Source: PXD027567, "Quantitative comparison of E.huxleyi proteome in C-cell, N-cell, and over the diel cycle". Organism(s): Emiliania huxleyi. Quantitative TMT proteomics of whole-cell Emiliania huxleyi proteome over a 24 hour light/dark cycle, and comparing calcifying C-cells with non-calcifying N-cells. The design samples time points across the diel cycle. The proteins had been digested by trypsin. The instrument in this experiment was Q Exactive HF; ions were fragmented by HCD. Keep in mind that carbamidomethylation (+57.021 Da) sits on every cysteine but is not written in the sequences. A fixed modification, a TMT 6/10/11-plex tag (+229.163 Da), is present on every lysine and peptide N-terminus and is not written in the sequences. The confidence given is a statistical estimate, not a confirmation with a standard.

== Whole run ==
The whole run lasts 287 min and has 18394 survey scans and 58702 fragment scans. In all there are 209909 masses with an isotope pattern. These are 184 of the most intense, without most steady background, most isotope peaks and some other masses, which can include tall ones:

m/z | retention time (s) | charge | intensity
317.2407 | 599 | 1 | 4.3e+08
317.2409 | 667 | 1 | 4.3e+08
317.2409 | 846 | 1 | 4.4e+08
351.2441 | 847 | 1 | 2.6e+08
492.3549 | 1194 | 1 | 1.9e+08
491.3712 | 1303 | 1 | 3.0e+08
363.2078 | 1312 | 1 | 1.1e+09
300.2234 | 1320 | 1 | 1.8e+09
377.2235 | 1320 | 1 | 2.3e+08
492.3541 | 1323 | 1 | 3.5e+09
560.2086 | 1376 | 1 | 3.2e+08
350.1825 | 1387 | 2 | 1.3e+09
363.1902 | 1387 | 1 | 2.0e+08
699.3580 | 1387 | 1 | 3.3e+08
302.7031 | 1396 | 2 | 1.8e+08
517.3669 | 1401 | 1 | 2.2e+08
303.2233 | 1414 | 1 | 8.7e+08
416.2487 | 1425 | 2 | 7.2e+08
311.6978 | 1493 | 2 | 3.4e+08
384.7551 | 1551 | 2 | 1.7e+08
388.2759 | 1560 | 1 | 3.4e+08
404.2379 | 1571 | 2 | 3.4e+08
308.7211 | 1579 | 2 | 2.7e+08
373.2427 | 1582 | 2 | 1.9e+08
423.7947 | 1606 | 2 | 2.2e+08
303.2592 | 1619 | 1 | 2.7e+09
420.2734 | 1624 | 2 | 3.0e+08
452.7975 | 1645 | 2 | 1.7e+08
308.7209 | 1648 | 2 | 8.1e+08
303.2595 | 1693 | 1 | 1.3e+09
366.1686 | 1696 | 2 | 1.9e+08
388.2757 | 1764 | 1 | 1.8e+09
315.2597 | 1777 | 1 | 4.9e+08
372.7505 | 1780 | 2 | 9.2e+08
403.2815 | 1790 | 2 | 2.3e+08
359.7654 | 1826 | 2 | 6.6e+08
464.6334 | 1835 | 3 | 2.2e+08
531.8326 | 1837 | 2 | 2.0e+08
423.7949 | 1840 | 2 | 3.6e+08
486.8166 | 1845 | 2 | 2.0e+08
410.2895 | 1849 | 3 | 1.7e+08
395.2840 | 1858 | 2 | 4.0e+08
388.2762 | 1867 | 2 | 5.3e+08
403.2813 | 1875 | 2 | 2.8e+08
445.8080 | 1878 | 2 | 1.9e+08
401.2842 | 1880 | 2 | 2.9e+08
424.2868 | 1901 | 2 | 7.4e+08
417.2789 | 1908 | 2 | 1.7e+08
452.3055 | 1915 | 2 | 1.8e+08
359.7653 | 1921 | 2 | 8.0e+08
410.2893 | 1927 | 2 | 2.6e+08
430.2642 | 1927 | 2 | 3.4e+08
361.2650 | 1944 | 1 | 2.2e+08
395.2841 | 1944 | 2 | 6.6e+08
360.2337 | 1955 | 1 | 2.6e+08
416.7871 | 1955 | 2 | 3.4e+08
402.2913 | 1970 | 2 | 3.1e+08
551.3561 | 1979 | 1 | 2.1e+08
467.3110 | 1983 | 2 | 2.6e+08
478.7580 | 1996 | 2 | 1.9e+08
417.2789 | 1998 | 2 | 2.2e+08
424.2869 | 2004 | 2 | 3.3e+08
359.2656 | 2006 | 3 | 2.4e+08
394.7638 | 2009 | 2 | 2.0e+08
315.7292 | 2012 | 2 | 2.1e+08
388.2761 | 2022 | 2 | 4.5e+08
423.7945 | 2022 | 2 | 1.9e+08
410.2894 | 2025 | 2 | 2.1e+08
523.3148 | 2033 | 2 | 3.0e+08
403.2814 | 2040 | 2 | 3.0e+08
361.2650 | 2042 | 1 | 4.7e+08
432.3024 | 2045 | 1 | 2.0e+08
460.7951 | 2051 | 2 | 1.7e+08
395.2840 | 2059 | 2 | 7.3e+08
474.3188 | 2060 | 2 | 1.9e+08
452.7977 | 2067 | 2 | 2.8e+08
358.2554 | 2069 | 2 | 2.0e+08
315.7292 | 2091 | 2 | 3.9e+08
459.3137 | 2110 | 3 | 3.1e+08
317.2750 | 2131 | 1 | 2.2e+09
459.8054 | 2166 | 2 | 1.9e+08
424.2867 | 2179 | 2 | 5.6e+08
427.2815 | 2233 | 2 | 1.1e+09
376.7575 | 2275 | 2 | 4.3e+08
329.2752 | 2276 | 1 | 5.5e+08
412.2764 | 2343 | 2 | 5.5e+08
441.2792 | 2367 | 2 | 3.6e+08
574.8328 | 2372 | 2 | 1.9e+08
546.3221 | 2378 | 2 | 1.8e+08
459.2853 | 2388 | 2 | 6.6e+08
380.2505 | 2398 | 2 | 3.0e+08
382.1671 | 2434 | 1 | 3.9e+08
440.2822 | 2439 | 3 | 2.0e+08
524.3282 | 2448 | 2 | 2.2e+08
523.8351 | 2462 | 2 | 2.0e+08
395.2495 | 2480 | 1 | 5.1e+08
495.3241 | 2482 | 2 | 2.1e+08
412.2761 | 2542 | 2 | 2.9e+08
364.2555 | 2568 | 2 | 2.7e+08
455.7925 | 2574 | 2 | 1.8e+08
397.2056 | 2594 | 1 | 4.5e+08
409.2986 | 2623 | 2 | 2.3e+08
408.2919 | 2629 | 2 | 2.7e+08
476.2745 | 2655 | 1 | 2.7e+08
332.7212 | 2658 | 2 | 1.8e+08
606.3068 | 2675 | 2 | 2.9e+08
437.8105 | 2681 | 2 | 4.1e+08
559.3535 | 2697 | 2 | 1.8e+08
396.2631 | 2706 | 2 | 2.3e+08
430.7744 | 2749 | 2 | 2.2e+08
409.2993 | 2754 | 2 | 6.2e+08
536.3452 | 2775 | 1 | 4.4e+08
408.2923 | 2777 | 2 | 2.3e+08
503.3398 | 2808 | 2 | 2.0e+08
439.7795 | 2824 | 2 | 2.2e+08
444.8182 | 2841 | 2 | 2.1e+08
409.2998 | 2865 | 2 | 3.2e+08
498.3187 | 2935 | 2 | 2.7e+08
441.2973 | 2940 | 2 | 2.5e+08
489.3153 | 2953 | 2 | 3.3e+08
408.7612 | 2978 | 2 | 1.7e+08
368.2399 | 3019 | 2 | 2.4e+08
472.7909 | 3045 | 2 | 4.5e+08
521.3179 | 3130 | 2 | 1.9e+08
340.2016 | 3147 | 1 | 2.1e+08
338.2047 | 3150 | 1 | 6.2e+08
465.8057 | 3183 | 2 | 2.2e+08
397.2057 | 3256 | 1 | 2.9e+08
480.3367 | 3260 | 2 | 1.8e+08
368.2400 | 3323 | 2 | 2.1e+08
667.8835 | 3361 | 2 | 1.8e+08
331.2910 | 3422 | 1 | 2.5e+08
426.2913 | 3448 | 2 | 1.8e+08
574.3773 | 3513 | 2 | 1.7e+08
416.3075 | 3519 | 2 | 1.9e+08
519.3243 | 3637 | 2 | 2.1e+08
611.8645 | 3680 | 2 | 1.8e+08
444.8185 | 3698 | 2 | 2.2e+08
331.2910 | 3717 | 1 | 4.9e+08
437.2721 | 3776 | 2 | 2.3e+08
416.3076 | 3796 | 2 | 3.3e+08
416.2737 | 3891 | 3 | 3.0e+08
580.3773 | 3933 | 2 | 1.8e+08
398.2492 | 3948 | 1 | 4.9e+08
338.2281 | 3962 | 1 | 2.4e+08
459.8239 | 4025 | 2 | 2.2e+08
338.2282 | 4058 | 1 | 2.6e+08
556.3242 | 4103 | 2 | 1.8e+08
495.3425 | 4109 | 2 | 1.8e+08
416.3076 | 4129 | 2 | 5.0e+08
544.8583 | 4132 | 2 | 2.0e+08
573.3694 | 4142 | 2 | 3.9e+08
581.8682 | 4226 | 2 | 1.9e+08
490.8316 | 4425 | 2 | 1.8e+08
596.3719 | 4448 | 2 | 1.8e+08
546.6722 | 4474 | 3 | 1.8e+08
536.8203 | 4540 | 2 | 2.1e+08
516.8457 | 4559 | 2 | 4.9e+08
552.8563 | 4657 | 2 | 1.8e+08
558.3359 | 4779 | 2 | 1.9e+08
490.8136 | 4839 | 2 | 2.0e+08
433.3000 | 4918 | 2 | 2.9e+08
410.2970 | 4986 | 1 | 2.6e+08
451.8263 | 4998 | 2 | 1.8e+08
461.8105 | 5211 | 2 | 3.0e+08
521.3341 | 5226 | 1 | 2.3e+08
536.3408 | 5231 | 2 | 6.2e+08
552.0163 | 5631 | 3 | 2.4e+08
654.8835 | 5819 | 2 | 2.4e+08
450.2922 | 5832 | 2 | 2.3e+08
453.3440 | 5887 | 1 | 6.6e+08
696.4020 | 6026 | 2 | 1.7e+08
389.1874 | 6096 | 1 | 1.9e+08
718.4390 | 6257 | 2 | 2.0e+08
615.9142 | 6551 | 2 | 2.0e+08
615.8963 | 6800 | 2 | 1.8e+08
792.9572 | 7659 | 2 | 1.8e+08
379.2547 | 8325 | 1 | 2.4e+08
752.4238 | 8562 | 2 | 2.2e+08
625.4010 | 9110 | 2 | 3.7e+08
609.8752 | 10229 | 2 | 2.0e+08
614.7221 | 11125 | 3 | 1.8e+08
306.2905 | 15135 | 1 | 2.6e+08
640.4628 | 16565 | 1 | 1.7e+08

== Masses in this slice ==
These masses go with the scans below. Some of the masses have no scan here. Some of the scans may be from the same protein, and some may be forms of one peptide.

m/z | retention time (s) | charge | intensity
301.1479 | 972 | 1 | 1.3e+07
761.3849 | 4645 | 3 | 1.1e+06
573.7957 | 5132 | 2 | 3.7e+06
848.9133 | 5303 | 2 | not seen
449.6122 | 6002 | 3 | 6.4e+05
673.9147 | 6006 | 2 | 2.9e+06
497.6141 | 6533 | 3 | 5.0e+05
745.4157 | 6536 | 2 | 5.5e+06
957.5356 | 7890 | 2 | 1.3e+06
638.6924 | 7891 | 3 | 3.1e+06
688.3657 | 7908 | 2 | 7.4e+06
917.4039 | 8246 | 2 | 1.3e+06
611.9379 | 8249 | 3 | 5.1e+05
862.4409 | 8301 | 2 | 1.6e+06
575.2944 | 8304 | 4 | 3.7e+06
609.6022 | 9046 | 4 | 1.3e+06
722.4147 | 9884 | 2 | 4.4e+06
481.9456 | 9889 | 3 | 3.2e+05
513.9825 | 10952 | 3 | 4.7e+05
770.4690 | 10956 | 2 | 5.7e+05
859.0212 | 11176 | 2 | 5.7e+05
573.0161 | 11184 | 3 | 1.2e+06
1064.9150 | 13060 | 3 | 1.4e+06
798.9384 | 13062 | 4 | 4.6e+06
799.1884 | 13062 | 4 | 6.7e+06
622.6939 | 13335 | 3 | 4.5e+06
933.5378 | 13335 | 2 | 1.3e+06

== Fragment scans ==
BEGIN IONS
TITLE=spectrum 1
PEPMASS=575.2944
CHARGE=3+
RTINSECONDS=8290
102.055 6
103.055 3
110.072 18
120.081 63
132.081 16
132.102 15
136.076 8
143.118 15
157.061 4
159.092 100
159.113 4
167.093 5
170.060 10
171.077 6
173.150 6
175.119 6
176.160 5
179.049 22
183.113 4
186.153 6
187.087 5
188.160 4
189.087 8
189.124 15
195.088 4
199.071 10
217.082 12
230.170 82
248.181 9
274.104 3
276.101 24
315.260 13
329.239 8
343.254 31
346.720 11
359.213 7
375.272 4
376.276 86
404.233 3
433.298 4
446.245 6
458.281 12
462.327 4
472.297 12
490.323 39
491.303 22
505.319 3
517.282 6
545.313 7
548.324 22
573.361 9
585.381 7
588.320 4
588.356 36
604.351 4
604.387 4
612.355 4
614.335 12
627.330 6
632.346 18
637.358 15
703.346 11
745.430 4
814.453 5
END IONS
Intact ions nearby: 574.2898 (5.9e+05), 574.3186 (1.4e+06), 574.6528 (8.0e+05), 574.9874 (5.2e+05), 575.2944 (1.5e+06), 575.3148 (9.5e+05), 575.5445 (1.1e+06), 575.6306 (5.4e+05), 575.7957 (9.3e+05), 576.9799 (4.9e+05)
Fragment assignments: 159.092 = imm W, 376.276 = y1, 230.170 = whole tag, 548.324 = y3, 491.303 = y2, 703.346 = b5, 102.055 = imm E, 446.245 = b2, 517.282 = b3, 588.320 = b4
Proposed sequence: SEAADTWWGDK, 98%
Source protein: Uncharacterized protein (EMIHUDRAFT_465301, R1BKA6)

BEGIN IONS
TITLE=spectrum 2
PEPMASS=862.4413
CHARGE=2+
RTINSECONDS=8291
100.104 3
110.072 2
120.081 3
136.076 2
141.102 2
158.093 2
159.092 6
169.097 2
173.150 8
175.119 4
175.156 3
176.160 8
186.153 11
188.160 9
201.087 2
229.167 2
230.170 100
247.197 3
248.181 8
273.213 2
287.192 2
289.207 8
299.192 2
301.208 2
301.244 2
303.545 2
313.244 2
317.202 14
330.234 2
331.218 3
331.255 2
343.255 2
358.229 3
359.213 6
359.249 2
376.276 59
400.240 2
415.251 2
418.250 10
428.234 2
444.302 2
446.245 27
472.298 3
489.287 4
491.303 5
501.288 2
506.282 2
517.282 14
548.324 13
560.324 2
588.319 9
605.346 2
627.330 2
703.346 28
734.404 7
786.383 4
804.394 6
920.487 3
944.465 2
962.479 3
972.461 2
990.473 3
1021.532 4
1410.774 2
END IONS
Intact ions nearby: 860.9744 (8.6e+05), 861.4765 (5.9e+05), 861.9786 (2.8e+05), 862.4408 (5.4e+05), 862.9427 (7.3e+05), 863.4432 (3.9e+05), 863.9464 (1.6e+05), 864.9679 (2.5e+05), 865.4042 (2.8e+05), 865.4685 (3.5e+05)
The same neutral mass as scan 1, at another charge and at about the same time. The peaks in common include scan 1's b2, b3, b4, b5, y1, y2 and y3.
Fragment assignments: 230.170 = whole tag, 376.276 = y1, 703.346 = b5, 446.245 = b2, 317.202 = b1, 517.282 = b3, 548.324 = y3, 418.250 = a2, 588.319 = b4, 289.207 = a1, 734.404 = y4, 804.394 = b6, 159.092 = imm W, 491.303 = y2, 1021.532 = y6, 489.287 = a3, 786.383 = b6-H2O, 962.479 = a7, 920.487 = y5, 990.473 = b7, 428.234 = b2-H2O, 359.249 = y1-NH3, 560.324 = a4, 201.087 = internal EA, 972.461 = b7-H2O
Proposed sequence: SEAADTWWGDK, 99%
Source protein: Uncharacterized protein (EMIHUDRAFT_465301, R1BKA6)

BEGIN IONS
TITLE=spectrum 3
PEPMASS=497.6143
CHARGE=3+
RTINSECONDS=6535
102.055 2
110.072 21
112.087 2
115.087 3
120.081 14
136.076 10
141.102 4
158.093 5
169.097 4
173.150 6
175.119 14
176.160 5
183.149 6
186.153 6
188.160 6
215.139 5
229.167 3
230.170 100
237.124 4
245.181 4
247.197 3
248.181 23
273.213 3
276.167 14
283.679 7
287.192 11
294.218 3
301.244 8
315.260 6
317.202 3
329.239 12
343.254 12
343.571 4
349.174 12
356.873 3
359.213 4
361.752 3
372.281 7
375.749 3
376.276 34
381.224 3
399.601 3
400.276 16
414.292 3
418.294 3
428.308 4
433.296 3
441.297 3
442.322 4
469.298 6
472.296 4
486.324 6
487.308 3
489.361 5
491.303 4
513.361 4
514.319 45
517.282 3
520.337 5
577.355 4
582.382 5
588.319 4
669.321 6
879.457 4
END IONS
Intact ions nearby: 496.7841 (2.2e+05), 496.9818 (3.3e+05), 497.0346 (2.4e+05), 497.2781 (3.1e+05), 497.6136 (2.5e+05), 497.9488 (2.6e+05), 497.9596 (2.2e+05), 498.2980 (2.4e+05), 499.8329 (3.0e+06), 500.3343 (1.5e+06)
Fragment assignments: 230.170 = whole tag, 514.319 = b3, 400.276 = b2, 175.119 = y1, 276.167 = y2, 287.192 = b1, 136.076 = imm Y, 372.281 = a2, 486.324 = a3, 669.321 = y5, 158.093 = y1-NH3, 879.457 = y7, 102.055 = imm E, 112.087 = imm R-NH3
Proposed sequence: GLNPPITYETR with an M+1 precursor, 99%
Source protein: GH16 domain-containing protein (EHUX00137_LOCUS46383, A0A6V2YZ68)

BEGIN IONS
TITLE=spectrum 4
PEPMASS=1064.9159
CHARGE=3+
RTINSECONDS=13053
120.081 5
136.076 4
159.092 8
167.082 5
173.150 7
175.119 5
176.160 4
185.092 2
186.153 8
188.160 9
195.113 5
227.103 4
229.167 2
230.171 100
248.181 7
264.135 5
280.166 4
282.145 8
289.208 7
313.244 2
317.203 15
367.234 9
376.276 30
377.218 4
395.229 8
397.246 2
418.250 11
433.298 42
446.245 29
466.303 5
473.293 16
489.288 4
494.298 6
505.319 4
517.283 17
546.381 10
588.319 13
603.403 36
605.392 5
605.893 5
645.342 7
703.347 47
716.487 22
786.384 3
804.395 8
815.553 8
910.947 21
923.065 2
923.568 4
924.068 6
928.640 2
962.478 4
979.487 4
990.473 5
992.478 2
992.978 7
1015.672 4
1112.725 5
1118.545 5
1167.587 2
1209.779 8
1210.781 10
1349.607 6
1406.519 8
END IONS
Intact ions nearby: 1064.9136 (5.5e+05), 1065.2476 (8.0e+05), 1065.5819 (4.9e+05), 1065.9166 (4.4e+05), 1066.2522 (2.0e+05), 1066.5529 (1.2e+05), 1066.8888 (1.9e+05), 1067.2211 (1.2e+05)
Against scan 2, the neutral mass is about 1468.86 Da heavier. The peaks in common include scan 2's b1, b2, b3, b4, b5, b6, b7 and y1.
Fragment assignments: 230.171 = whole tag, 703.347 = b5, 433.298 = y2, 603.403 = y4, 376.276 = y1, 446.245 = b2, 716.487 = y5, 910.947 = b12++, 517.283 = b3, 473.293 = internal DK, 317.203 = b1, 588.319 = b4, 418.250 = a2, 1210.781 = y10 isotope, 546.381 = y3, 159.092 = imm W, 804.395 = b6, 395.229 = internal PPSI, 815.553 = y6, 1209.779 = y10, 282.145 = internal PPS, 289.208 = a1, 645.342 = internal GDKD, 494.298 = internal PPSIV, 924.068 = y13++ 2nd isotope, 167.082 = internal PS-H2O, 195.113 = internal PP, 1112.725 = y9, 605.893 = y10++ isotope, 264.135 = internal PPS-H2O, 990.473 = b7, 605.392 = y10++, 923.568 = y13++ isotope, 1015.672 = y8, 489.288 = a3, 136.076 = imm Y, 962.478 = a7, 786.384 = b6-H2O, 185.092 = internal PS, 992.478 = b13++, 397.246 = internal PSIV, 923.065 = y13++, 928.640 = y7
Proposed sequence: SEAADTWWGDKDYPPSIVLGIGK, 99%
Source protein: Uncharacterized protein (EMIHUDRAFT_465301, R1BKA6)

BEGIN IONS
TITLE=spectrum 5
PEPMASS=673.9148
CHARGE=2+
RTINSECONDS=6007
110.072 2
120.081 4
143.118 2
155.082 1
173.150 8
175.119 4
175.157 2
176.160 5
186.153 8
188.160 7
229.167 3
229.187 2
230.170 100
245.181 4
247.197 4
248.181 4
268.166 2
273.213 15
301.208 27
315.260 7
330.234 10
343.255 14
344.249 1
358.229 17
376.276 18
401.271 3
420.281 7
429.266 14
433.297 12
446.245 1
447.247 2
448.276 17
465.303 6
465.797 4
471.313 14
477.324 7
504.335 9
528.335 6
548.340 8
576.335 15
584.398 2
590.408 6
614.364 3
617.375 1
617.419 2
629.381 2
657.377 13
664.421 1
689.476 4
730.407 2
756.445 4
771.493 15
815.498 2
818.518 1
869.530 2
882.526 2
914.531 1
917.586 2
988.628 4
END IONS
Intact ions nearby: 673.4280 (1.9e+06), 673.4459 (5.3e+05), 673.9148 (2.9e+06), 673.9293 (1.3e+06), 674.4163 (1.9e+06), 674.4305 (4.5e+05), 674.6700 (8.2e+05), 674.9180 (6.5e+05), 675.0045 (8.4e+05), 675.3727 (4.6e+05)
Fragment assignments: 230.170 = whole tag, 301.208 = b1, 376.276 = y1, 448.276 = b2, 771.493 = y6, 576.335 = b3, 273.213 = a1, 433.297 = y2, 504.335 = y3, 548.340 = a3, 420.281 = a2, 120.081 = imm F, 617.419 = y4, 882.526 = y7-NH3, 268.166 = internal PGL, 730.407 = b5, 914.531 = b7
Proposed sequence: AFQPGLAGK, 99%
Source protein: peptidylprolyl isomerase (EMIHUDRAFT_114501, R1D8Q3)
Likely interfering peptide: QAVEVLTK [z=2] - 429.266 = b2, 477.324 = y2, 528.335 = b3, 590.408 = y3, 657.377 = b4, 689.476 = y4, 756.445 = b5, 818.518 = y5, 869.530 = b6, 917.586 = y6, 988.628 = y7

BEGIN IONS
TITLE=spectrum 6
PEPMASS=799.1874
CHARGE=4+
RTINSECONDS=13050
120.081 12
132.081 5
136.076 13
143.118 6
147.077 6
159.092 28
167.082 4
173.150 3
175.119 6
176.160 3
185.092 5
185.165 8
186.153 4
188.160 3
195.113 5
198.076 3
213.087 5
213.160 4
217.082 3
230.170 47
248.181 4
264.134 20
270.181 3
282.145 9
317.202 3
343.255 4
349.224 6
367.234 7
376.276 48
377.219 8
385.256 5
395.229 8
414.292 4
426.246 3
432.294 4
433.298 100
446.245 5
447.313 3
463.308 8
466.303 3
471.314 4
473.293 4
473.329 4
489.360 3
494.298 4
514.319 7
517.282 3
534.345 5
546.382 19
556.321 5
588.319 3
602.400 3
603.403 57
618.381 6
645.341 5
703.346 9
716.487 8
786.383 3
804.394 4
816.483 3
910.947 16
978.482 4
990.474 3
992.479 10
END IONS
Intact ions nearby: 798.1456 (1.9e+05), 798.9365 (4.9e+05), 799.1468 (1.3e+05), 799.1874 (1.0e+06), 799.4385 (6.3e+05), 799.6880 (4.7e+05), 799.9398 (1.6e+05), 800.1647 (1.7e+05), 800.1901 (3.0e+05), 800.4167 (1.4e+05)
Fragment assignments: 433.298 = y2, 603.403 = y4, 376.276 = y1, 230.170 = whole tag, 159.092 = imm W, 264.134 = internal PPS-H2O, 546.382 = y3, 910.947 = b12++, 136.076 = imm Y, 992.479 = b13++, 282.145 = internal PPS, 703.346 = b5, 185.165 = internal IV-CO, 395.229 = internal PPSI, 716.487 = y5, 195.113 = internal PP, 645.341 = internal GDKD, 185.092 = internal PS, 446.245 = b2, 494.298 = internal PPSIV, 167.082 = internal PS-H2O, 804.394 = b6, 473.293 = internal DK, 213.160 = internal IV, 588.319 = b4, 990.474 = b7, 517.282 = b3, 270.181 = internal VLG, 217.082 = internal DT, 786.383 = b6-H2O, 317.202 = b1
Proposed sequence: SEAADTWWGDKDYPPSIVLGIGK with an M+1 precursor, 99%
Source protein: Uncharacterized protein (EMIHUDRAFT_465301, R1BKA6)

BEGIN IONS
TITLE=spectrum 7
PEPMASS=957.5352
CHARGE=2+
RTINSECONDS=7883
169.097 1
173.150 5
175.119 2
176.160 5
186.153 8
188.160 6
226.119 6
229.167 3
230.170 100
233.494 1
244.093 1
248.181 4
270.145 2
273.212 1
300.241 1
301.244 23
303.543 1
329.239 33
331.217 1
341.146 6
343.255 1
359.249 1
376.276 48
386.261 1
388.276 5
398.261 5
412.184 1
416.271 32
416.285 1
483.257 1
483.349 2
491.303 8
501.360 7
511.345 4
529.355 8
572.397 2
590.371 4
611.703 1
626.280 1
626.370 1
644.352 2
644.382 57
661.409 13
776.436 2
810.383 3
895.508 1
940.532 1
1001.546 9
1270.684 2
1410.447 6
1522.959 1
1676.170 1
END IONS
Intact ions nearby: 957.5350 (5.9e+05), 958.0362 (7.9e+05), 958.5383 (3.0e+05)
Fragment assignments: 230.170 = whole tag, 644.382 = b4, 376.276 = y1, 329.239 = b1, 416.271 = b2, 301.244 = a1, 661.409 = y4, 1001.546 = y7, 491.303 = y2, 529.355 = b3, 501.360 = a3, 341.146 = internal PQD, 226.119 = internal PQ, 398.261 = b2-H2O, 388.276 = a2, 590.371 = y3, 511.345 = b3-H2O, 1270.684 = y10, 776.436 = y5, 270.145 = internal PAT, 895.508 = b7-H2O, 412.184 = internal PQDA, 359.249 = y1-NH3, 626.370 = b4-H2O, 244.093 = internal QD, 626.280 = internal PQDAVD, 169.097 = internal PA
Proposed sequence: VSIDPATPQDAVDK, 99%
Source protein: GH16 domain-containing protein (EHUX00137_LOCUS46383, A0A6V2YZ68)

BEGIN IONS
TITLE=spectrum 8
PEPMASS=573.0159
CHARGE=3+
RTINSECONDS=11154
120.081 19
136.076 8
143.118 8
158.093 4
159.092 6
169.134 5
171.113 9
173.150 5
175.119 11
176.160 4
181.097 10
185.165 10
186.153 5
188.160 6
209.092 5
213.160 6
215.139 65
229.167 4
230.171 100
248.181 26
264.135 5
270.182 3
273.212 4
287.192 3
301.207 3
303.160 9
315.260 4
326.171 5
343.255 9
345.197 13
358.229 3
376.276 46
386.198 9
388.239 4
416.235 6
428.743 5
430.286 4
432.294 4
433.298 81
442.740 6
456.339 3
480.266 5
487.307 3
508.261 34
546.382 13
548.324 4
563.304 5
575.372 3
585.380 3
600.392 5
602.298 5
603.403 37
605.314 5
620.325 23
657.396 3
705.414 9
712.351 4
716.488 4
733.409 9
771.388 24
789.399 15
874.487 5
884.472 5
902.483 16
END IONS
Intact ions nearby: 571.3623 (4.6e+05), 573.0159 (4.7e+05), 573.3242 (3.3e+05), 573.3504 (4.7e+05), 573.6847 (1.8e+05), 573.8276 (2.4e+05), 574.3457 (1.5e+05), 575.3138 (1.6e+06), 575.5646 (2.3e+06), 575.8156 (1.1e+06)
Against scan 4, the neutral mass is about 1475.70 Da lighter. Shared peaks include that scan's y1, y2, y3, y4 and y5.
Fragment assignments: 230.171 = whole tag, 433.298 = y2, 376.276 = y1, 603.403 = y4, 508.261 = b2, 771.388 = b5-H2O, 902.483 = b6, 789.399 = b5, 546.382 = y3, 345.197 = b1, 136.076 = imm Y, 884.472 = b6-H2O, 480.266 = a2, 874.487 = a6, 605.314 = b3, 716.488 = y5, 270.182 = internal VLG
Proposed sequence: DYPPSIVLGIGK, 99%
Source protein: Uncharacterized protein (EMIHUDRAFT_465301, R1BKA6)

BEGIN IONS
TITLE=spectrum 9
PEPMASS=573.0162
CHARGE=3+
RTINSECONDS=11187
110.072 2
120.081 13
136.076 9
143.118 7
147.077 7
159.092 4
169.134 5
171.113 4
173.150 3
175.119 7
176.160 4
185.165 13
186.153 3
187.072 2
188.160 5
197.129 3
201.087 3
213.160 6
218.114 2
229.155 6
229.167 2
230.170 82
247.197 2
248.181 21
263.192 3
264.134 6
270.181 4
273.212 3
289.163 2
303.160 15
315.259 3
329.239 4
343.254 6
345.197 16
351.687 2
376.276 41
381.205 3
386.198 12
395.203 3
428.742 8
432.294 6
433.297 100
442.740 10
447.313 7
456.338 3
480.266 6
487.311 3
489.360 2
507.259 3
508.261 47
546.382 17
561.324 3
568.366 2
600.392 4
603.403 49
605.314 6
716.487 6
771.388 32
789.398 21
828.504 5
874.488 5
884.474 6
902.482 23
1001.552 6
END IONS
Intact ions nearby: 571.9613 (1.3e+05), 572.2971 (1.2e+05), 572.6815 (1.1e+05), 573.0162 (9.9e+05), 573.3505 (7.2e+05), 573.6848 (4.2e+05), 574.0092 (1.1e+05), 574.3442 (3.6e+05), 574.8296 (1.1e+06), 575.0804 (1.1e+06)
Same precursor as scan 8. Recurring here: scan 8's b3, b5, b6, y1, y2, y3, y4 and y5.
Fragment assignments: 433.297 = y2, 230.170 = whole tag, 603.403 = y4, 508.261 = b2, 376.276 = y1, 771.388 = b5-H2O, 902.482 = b6, 789.398 = b5, 546.382 = y3, 345.197 = b1, 185.165 = internal IV-CO, 136.076 = imm Y, 143.118 = internal LG-CO, 605.314 = b3, 213.160 = internal IV, 480.266 = a2, 716.487 = y5, 1001.552 = b7, 884.474 = b6-H2O, 874.488 = a6, 171.113 = internal LG, 270.181 = internal VLG
Proposed sequence: DYPPSIVLGIGK, 99%
Source protein: Uncharacterized protein (EMIHUDRAFT_465301, R1BKA6)

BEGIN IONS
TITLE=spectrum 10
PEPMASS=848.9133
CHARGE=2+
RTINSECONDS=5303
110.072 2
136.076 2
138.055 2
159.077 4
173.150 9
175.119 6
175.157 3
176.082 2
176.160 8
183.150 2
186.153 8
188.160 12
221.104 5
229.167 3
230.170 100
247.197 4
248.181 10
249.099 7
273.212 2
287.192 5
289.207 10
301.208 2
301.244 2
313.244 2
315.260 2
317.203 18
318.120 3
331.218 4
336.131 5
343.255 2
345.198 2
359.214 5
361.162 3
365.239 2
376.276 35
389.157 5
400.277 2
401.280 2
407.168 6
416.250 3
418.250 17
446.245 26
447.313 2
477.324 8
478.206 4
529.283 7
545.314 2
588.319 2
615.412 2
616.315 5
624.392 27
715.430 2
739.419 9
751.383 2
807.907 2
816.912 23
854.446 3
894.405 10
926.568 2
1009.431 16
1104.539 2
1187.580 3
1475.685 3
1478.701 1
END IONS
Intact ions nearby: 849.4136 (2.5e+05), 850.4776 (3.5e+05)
Fragment assignments: 230.170 = whole tag, 376.276 = y1, 624.392 = y3, 446.245 = b2, 816.912 = precursor-CH4SO++, 317.203 = b1, 418.250 = a2, 1009.431 = b7-CH4SO, 289.207 = a1, 894.405 = b6-CH4SO, 739.419 = y4, 477.324 = y2, 529.283 = b3-CH4SO, 616.315 = b4-CH4SO, 1187.580 = y8-CH4SO, 854.446 = y5, 136.076 = imm Y, 1104.539 = y7
Proposed sequence: SEM[Oxidation]SYDDFTK, 99%
Source protein: peptidylprolyl isomerase (EMIHUDRAFT_114501, R1D8Q3)

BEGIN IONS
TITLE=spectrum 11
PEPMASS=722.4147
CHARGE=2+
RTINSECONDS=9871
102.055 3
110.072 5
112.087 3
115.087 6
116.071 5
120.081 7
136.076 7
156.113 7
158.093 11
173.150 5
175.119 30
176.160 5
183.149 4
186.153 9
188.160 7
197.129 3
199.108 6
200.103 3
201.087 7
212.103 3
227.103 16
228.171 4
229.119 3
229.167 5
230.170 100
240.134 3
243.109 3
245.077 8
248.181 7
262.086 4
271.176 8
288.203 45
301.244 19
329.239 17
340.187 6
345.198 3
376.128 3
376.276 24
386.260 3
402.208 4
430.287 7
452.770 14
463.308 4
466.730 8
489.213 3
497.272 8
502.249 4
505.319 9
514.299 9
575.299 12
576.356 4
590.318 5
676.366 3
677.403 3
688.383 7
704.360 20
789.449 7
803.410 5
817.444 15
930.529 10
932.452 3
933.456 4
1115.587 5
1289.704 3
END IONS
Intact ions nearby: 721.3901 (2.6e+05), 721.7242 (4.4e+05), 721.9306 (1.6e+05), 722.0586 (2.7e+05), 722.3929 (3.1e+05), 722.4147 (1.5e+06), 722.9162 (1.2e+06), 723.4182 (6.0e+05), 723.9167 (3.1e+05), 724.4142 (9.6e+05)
Fragment assignments: 230.170 = whole tag, 288.203 = y2, 175.119 = y1, 704.360 = b4, 301.244 = a1, 329.239 = b1, 817.444 = b5, 158.093 = y1-NH3, 930.529 = b6, 514.299 = y4, 497.272 = y4-NH3, 271.176 = y2-NH3, 430.287 = b2, 789.449 = a5, 340.187 = internal LPE, 1115.587 = y9, 590.318 = b3, 102.055 = imm E, 376.128 = internal TCN, 676.366 = a4, 112.087 = imm R-NH3, 489.213 = internal TCNL
Proposed sequence: VTCNLLPELR, 99%
Source protein: GH16 domain-containing protein (EHUX00137_LOCUS46383, A0A6V2YZ68)

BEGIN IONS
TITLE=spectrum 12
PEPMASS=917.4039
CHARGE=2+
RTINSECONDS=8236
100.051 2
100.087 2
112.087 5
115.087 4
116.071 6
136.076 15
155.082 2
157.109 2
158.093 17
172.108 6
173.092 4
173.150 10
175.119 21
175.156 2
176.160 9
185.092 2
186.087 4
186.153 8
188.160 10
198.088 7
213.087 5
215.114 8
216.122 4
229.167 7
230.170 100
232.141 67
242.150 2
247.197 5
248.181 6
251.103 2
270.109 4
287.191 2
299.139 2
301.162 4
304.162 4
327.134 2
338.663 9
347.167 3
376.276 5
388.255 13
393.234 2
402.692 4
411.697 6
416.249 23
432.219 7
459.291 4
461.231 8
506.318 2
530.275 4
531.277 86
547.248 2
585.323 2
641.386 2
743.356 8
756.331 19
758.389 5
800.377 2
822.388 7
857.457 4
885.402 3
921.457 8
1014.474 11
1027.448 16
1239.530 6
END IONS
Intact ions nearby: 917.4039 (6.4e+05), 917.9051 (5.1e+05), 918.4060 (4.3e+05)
Fragment assignments: 230.170 = whole tag, 531.277 = b2, 232.141 = y2, 416.249 = b1, 175.119 = y1, 756.331 = y6-CH4SO, 158.093 = y1-NH3, 1027.448 = y9-CH4SO, 136.076 = imm Y, 388.255 = a1, 1014.474 = b7, 215.114 = y2-NH3, 743.356 = b4, 1239.530 = y11-CH4SO, 112.087 = imm R-NH3, 213.087 = internal DP, 270.109 = internal PDG, 885.402 = precursor-CH4SO++, 347.167 = y3, 800.377 = b5, 299.139 = internal YY-CO, 185.092 = internal DP-CO, 157.109 = y1-H2O, 327.134 = internal YY
Proposed sequence: WDPDGVDYYM[Oxidation]DGR, 95%
Source protein: GH16 domain-containing protein (EHUX00137_LOCUS46383, A0A6V2YZ68)

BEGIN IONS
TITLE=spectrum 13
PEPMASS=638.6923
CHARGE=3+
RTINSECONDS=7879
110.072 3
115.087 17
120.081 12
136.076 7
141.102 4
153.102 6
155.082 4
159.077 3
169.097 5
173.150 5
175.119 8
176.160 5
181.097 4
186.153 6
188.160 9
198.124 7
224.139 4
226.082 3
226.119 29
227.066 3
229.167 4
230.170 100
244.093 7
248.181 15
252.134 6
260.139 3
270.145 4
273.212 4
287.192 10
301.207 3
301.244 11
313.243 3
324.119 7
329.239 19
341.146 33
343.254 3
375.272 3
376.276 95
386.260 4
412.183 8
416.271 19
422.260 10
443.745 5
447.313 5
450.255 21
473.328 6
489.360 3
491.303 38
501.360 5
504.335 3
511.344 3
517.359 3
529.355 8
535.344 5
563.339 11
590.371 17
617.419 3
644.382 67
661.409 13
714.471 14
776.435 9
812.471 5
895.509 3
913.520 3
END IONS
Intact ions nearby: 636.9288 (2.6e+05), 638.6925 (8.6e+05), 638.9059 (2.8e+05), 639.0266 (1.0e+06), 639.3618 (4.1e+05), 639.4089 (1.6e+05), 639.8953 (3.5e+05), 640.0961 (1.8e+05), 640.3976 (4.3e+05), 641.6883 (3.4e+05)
The same neutral mass as scan 7, in a different charge state and at about the same time. Shared peaks include that scan's b2, b3, b4, y1, y2, y3, y4 and y5.
Fragment assignments: 230.170 = whole tag, 376.276 = y1, 644.382 = b4, 491.303 = y2, 341.146 = internal PQD, 226.119 = internal PQ, 329.239 = b1, 416.271 = b2, 590.371 = y3, 661.409 = y4, 301.244 = a1, 776.435 = y5, 412.183 = internal PQDA, 529.355 = b3, 244.093 = internal QD, 198.124 = internal PQ-CO, 252.134 = internal PAT-H2O, 169.097 = internal PA, 501.360 = a3, 812.471 = b6, 443.745 = y6-H2O++, 270.145 = internal PAT, 141.102 = internal PA-CO, 895.509 = b7-H2O, 511.344 = b3-H2O, 913.520 = b7
Proposed sequence: VSIDPATPQDAVDK, 99%
Source protein: GH16 domain-containing protein (EHUX00137_LOCUS46383, A0A6V2YZ68)

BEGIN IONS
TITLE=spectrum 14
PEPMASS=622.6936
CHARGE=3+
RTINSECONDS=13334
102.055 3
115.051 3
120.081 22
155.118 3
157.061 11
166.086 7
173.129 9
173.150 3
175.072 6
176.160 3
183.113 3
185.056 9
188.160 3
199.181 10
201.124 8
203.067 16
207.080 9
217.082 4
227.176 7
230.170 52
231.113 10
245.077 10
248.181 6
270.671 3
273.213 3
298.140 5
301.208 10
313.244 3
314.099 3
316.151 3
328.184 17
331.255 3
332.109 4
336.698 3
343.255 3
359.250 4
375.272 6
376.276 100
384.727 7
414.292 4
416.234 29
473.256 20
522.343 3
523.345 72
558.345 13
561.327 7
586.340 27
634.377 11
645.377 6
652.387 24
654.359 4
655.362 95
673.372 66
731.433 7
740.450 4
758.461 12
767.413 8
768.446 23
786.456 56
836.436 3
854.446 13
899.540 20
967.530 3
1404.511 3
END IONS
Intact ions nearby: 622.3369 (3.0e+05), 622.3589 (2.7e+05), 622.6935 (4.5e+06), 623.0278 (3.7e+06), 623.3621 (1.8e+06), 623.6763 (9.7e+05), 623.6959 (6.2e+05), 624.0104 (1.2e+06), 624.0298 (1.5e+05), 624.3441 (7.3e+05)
Fragment assignments: 376.276 = y1, 655.362 = b5-H2O, 523.345 = y2, 673.372 = b5, 786.456 = b6, 230.170 = whole tag, 416.234 = b2, 586.340 = b4, 652.387 = y3, 768.446 = b6-H2O, 120.081 = imm F, 473.256 = b3, 899.540 = b7, 203.067 = internal SD, 558.345 = a4, 854.446 = y5, 758.461 = a6, 634.377 = y3-H2O, 245.077 = internal DE, 199.181 = internal LI-CO, 301.208 = b1, 185.056 = internal SD-H2O, 173.129 = internal LS-CO, 201.124 = internal LS, 767.413 = y4, 227.176 = internal LI, 175.072 = internal SD-CO, 645.377 = a5, 298.140 = internal LSD-H2O, 332.109 = internal SDE, 359.250 = y1-NH3, 217.082 = internal DE-CO, 102.055 = imm E, 314.099 = internal SDE-H2O, 183.113 = internal LS-H2O, 967.530 = y6, 316.151 = internal LSD, 273.213 = a1, 836.436 = y5-H2O
Proposed sequence: ADGLSLILSDEFK, 99%
Source protein: GH16 domain-containing protein (EHUX00137_LOCUS46383, A0A6V2YZ68)

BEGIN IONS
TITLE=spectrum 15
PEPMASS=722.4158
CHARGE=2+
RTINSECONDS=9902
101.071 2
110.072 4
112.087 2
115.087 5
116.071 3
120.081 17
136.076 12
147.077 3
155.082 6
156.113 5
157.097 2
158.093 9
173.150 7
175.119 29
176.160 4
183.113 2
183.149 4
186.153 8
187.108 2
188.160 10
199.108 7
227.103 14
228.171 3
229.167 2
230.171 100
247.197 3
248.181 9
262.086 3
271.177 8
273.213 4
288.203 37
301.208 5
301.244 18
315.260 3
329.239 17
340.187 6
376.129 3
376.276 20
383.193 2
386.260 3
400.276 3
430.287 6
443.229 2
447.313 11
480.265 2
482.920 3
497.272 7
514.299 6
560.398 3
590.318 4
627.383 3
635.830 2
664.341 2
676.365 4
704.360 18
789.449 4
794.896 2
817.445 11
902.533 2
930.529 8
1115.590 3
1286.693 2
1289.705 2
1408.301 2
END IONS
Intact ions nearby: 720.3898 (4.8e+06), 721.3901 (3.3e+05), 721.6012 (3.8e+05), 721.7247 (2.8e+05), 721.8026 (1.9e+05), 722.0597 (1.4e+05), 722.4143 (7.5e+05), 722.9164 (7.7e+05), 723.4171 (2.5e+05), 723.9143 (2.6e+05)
Same precursor as scan 11. Recurring here: scan 11's b3, b4, b5, b6, y1, y2, y4 and y9.
Fragment assignments: 230.171 = whole tag, 288.203 = y2, 175.119 = y1, 301.244 = a1, 704.360 = b4, 329.239 = b1, 817.445 = b5, 158.093 = y1-NH3, 930.529 = b6, 271.177 = y2-NH3, 497.272 = y4-NH3, 514.299 = y4, 340.187 = internal LPE, 430.287 = b2, 590.318 = b3, 789.449 = a5, 676.365 = a4, 1115.590 = y9, 376.129 = internal TCN, 627.383 = y5, 112.087 = imm R-NH3, 902.533 = a6
Proposed sequence: VTCNLLPELR, 99%
Source protein: GH16 domain-containing protein (EHUX00137_LOCUS46383, A0A6V2YZ68)

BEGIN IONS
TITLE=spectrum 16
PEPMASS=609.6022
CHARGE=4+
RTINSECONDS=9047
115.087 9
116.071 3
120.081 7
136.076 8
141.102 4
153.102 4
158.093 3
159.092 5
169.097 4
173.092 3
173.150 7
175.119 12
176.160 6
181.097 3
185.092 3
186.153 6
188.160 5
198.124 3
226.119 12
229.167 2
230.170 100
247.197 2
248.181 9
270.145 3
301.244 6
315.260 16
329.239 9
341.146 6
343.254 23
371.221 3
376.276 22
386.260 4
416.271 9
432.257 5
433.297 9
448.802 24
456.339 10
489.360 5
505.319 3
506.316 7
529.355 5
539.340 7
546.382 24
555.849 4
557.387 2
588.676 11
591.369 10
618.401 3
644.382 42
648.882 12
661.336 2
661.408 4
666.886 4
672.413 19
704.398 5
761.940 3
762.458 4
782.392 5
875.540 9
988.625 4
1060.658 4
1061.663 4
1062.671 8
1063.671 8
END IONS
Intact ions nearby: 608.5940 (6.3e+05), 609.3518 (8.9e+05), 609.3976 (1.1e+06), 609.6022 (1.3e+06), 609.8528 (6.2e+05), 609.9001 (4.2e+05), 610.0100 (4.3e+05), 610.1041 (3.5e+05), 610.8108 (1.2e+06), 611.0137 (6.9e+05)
Fragment assignments: 230.170 = whole tag, 644.382 = b4, 448.802 = y3++, 376.276 = y1, 648.882 = y7++, 591.369 = y6++, 416.271 = b2, 329.239 = b1, 136.076 = imm Y, 506.316 = y4++, 539.340 = y2, 301.244 = a1, 341.146 = internal PQD, 529.355 = b3, 704.398 = y8-NH3++, 555.849 = y5++, 270.145 = internal PAT
Proposed sequence: VSIDPATPQDAVDKYK with an M+1 precursor, 99%
Source protein: GH16 domain-containing protein (EHUX00137_LOCUS46383, A0A6V2YZ68)

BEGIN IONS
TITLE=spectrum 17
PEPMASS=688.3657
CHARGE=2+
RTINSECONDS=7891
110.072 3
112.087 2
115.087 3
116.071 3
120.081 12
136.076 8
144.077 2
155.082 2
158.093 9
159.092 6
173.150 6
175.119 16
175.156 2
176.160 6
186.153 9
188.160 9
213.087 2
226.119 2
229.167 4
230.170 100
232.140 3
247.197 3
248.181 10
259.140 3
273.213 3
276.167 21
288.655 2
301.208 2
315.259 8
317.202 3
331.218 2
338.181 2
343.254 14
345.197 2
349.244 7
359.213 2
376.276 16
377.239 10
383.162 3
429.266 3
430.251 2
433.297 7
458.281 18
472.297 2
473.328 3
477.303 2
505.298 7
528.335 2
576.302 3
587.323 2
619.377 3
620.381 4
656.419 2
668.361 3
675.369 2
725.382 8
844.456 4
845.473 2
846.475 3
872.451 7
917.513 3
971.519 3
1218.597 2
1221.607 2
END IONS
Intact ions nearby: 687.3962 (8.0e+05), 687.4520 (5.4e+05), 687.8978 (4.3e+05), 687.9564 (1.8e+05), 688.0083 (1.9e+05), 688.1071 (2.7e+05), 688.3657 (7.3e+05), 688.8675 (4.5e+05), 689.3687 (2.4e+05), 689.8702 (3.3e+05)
Fragment assignments: 230.170 = whole tag, 276.167 = y2, 175.119 = y1, 120.081 = imm F, 377.239 = b1, 158.093 = y1-NH3, 136.076 = imm Y, 725.382 = b4, 872.451 = b5, 505.298 = b2, 349.244 = a1, 844.456 = a5, 259.140 = y2-NH3, 668.361 = b3, 971.519 = b6, 477.303 = a2, 112.087 = imm R-NH3
Proposed sequence: FQYGFVETR, 99%
Source protein: GH16 domain-containing protein (EHUX00137_LOCUS46383, A0A6V2YZ68)

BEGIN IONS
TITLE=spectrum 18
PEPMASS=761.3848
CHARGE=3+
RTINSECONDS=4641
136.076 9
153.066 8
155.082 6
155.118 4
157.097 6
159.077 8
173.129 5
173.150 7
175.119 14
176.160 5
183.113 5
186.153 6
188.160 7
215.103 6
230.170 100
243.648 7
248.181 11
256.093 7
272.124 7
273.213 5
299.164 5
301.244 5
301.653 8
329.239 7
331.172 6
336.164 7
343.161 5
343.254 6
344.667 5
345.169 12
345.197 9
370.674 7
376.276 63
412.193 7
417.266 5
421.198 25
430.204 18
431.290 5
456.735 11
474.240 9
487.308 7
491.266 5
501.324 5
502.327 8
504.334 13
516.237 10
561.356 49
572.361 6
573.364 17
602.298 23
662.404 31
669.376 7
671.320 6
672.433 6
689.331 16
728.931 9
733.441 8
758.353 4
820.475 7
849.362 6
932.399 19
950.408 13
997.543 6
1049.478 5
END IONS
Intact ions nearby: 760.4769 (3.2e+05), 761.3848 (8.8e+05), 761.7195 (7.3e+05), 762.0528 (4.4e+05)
Fragment assignments: 230.170 = whole tag, 376.276 = y1, 561.356 = y3, 662.404 = y4, 602.298 = b3, 932.399 = b6-H2O, 689.331 = b4, 950.408 = b6, 504.334 = y2, 345.197 = b1, 474.240 = b2, 733.441 = y5, 820.475 = y6, 487.308 = y2-NH3, 272.124 = internal GVD, 671.320 = b4-H2O, 849.362 = b5, 343.161 = internal AGVD, 1049.478 = b7
Proposed sequence: DEQSCTVAGVDASATGQK, 99%
Source protein: GH16 domain-containing protein (EHUX00137_LOCUS46383, A0A6V2YZ68)

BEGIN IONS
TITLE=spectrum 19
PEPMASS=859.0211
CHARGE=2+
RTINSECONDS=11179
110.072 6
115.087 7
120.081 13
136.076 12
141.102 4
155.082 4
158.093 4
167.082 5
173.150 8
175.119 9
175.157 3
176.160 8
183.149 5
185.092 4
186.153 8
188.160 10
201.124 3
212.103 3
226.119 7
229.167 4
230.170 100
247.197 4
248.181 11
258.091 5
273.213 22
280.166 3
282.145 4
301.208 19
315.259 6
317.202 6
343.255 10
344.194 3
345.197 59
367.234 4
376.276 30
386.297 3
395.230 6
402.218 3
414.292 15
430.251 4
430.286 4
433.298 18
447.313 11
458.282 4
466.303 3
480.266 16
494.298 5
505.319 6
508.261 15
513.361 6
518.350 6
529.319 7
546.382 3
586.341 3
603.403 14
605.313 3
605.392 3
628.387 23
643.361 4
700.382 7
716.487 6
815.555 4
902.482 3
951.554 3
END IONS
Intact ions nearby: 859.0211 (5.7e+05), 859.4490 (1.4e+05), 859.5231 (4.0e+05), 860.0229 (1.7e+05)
The same neutral mass as scan 9, at another charge and at about the same time. Shared peaks include that scan's b2, b3, b6, y1, y2, y3, y4 and y5.
Fragment assignments: 230.170 = whole tag, 345.197 = b1, 376.276 = y1, 433.298 = y2, 480.266 = a2, 508.261 = b2, 603.403 = y4, 136.076 = imm Y, 716.487 = y5, 395.230 = internal PPSI, 317.202 = a1, 494.298 = internal PPSIV, 282.145 = internal PPS, 815.555 = y6, 605.392 = y10++, 546.382 = y3, 902.482 = b6, 605.313 = b3
Proposed sequence: DYPPSIVLGIGK, 99%
Source protein: Uncharacterized protein (EMIHUDRAFT_465301, R1BKA6)

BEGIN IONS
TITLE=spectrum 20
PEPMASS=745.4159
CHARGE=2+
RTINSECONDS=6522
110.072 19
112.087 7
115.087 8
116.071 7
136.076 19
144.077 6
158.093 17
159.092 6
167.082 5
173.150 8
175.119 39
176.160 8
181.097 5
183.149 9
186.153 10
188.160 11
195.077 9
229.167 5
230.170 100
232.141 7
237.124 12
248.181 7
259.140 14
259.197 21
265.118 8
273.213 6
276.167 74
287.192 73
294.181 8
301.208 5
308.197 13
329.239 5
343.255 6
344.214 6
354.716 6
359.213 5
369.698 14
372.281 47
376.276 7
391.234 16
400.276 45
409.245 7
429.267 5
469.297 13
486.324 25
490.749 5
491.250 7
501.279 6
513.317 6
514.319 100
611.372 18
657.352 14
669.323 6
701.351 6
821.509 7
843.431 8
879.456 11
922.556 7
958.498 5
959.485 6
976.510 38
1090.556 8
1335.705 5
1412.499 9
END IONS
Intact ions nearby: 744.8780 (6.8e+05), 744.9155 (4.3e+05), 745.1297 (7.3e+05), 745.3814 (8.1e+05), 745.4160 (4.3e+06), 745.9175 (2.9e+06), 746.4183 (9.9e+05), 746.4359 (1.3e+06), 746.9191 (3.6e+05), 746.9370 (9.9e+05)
Fragment assignments: 230.170 = whole tag, 514.319 = b3, 276.167 = y2, 287.192 = b1, 372.281 = a2, 400.276 = b2, 175.119 = y1, 976.510 = y8, 486.324 = a3, 259.197 = a1, 136.076 = imm Y, 611.372 = b4, 158.093 = y1-NH3, 259.140 = y2-NH3, 308.197 = internal PPI, 237.124 = internal TY-CO, 879.456 = y7, 265.118 = internal TY, 1090.556 = y9, 112.087 = imm R-NH3, 821.509 = b6, 922.556 = b7, 409.245 = internal PPIT, 959.485 = y8-NH3, 701.351 = internal PPITYE, 669.323 = y5, 958.498 = y8-H2O
Proposed sequence: GLNPPITYETR, 99%
Source protein: GH16 domain-containing protein (EHUX00137_LOCUS46383, A0A6V2YZ68)

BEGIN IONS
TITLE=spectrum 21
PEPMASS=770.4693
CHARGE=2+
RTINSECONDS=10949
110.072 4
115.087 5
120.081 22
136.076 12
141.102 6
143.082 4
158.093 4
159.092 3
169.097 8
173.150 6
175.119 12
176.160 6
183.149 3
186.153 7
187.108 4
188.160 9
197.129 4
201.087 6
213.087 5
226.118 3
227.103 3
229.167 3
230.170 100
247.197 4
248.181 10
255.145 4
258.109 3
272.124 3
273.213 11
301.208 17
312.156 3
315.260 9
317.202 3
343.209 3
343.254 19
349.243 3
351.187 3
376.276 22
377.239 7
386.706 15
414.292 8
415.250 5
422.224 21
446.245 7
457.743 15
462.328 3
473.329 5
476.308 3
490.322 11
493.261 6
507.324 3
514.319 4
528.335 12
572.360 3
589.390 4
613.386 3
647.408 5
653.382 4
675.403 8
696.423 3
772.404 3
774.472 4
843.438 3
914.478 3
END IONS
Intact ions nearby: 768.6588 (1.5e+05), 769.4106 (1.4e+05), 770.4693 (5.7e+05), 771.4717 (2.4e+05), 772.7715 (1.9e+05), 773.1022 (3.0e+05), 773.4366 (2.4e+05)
Fragment assignments: 230.170 = whole tag, 376.276 = y1, 120.081 = imm F, 301.208 = b1, 136.076 = imm Y, 528.335 = b3, 490.322 = y2, 273.213 = a1, 414.292 = b2, 675.403 = b4, 647.408 = a4, 653.382 = y3, 774.472 = b5
Proposed sequence: ALNFVLYNK, 99%
Source protein: peptidylprolyl isomerase (EMIHUDRAFT_114501, R1D8Q3)

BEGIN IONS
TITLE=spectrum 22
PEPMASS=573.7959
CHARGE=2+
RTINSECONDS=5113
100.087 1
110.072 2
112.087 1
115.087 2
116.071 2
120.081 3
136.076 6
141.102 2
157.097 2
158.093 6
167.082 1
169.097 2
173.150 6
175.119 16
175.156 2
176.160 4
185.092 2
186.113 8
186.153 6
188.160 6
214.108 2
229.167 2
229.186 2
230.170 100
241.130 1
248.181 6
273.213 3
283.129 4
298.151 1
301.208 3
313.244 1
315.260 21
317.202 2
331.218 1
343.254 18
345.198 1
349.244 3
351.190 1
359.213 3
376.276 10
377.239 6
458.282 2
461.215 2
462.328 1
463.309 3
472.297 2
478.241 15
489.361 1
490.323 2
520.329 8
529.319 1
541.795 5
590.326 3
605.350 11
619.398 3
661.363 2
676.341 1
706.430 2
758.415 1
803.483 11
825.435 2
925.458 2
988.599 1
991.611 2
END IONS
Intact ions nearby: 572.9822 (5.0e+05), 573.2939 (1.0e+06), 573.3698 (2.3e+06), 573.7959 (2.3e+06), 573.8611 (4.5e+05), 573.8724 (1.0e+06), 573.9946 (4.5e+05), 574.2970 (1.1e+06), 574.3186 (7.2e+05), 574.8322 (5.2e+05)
Fragment assignments: 230.170 = whole tag, 175.119 = y1, 478.241 = y4-CH4SO, 605.350 = b3, 377.239 = b1, 158.093 = y1-NH3, 136.076 = imm Y, 541.795 = precursor-CH4SO++, 349.244 = a1, 120.081 = imm F, 490.323 = b2, 825.435 = b5, 112.087 = imm R-NH3, 462.328 = a2
Proposed sequence: FIDYGM[Oxidation]R, 65%
Source protein: GH16 domain-containing protein (EHUX00137_LOCUS46383, A0A6V2YZ68), if the peptide is right

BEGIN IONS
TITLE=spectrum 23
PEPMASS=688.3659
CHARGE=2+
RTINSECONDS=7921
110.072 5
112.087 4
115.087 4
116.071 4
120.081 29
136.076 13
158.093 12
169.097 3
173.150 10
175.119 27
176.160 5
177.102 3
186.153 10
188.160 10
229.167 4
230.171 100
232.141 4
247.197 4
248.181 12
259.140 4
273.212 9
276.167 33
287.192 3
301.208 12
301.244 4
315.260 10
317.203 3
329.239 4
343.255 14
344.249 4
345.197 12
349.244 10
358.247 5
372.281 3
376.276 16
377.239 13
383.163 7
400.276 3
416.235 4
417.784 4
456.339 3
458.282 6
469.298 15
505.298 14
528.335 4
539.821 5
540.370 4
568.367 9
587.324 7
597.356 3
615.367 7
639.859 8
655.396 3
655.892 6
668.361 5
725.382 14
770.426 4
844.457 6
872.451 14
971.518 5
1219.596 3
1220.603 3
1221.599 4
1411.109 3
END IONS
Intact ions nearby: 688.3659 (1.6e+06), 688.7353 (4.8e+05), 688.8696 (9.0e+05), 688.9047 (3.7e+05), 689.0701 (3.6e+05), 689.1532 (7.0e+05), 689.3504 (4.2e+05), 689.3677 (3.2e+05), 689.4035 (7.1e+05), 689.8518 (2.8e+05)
The same precursor as scan 17. Shared peaks include scan 17's b1, b2, b3, b4, b5, b6, y1 and y2.
Fragment assignments: 230.171 = whole tag, 276.167 = y2, 120.081 = imm F, 175.119 = y1, 725.382 = b4, 872.451 = b5, 505.298 = b2, 377.239 = b1, 136.076 = imm Y, 158.093 = y1-NH3, 349.244 = a1, 844.457 = a5, 668.361 = b3, 971.518 = b6, 112.087 = imm R-NH3, 259.140 = y2-NH3
Proposed sequence: FQYGFVETR, 99%
Source protein: GH16 domain-containing protein (EHUX00137_LOCUS46383, A0A6V2YZ68)

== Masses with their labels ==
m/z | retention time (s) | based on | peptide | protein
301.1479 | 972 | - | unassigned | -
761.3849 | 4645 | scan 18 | DEQSCTVAGVDASATGQK | GH16 domain-containing protein (A0A6V2YZ68)
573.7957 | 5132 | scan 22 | FIDYGM[Oxidation]R (uncertain) | GH16 domain-containing protein (A0A6V2YZ68), if the peptide is right
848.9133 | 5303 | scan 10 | SEM[Oxidation]SYDDFTK | peptidylprolyl isomerase (R1D8Q3)
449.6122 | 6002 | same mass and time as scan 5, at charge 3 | AFQPGLAGK | peptidylprolyl isomerase (R1D8Q3)
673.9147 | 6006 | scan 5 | AFQPGLAGK | peptidylprolyl isomerase (R1D8Q3)
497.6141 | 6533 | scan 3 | GLNPPITYETR with an M+1 precursor | GH16 domain-containing protein (A0A6V2YZ68)
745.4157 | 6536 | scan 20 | GLNPPITYETR | GH16 domain-containing protein (A0A6V2YZ68)
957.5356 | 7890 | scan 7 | VSIDPATPQDAVDK | GH16 domain-containing protein (A0A6V2YZ68)
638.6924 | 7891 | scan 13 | VSIDPATPQDAVDK | GH16 domain-containing protein (A0A6V2YZ68)
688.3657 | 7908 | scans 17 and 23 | FQYGFVETR | GH16 domain-containing protein (A0A6V2YZ68)
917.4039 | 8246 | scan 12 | WDPDGVDYYM[Oxidation]DGR | GH16 domain-containing protein (A0A6V2YZ68)
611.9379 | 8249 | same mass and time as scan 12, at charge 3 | WDPDGVDYYM[Oxidation]DGR | GH16 domain-containing protein (A0A6V2YZ68)
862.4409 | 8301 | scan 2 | SEAADTWWGDK | Uncharacterized protein (R1BKA6)
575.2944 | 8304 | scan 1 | SEAADTWWGDK | Uncharacterized protein (R1BKA6)
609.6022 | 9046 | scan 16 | VSIDPATPQDAVDKYK with an M+1 precursor | GH16 domain-containing protein (A0A6V2YZ68)
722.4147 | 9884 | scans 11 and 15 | VTCNLLPELR | GH16 domain-containing protein (A0A6V2YZ68)
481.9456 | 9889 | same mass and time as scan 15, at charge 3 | VTCNLLPELR | GH16 domain-containing protein (A0A6V2YZ68)
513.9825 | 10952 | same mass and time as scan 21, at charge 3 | ALNFVLYNK | peptidylprolyl isomerase (R1D8Q3)
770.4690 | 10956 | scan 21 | ALNFVLYNK | peptidylprolyl isomerase (R1D8Q3)
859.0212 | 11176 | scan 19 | DYPPSIVLGIGK | Uncharacterized protein (R1BKA6)
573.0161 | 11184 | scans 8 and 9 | DYPPSIVLGIGK | Uncharacterized protein (R1BKA6)
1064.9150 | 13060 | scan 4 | SEAADTWWGDKDYPPSIVLGIGK | Uncharacterized protein (R1BKA6)
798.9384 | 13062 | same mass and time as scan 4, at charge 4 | SEAADTWWGDKDYPPSIVLGIGK | Uncharacterized protein (R1BKA6)
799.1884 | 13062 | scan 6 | SEAADTWWGDKDYPPSIVLGIGK with an M+1 precursor | Uncharacterized protein (R1BKA6)
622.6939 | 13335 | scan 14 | ADGLSLILSDEFK | GH16 domain-containing protein (A0A6V2YZ68)
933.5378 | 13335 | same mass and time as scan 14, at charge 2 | ADGLSLILSDEFK | GH16 domain-containing protein (A0A6V2YZ68)

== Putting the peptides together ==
- Scans 1, 2, 4, 6, 8, 9 and 19: 3 peptides of Uncharacterized protein (EMIHUDRAFT_465301, R1BKA6). These scans cover residues 46-68 of its 111 residues.
- Scans 3, 7, 11, 12, 13, 14, 15, 16, 17, 18, 20 and 23: 8 peptides of GH16 domain-containing protein (EHUX00137_LOCUS46383, A0A6V2YZ68). These scans cover residues 74-91, 183-211, 303-311, 435-447, 533-543 and 551-560 of its 709 residues. Scan 22 may belong here too.
- Scans 5, 10 and 21: 3 peptides of peptidylprolyl isomerase (EMIHUDRAFT_114501, R1D8Q3). These scans cover residues 49-57, 62-71 and 187-195 of its 222 residues.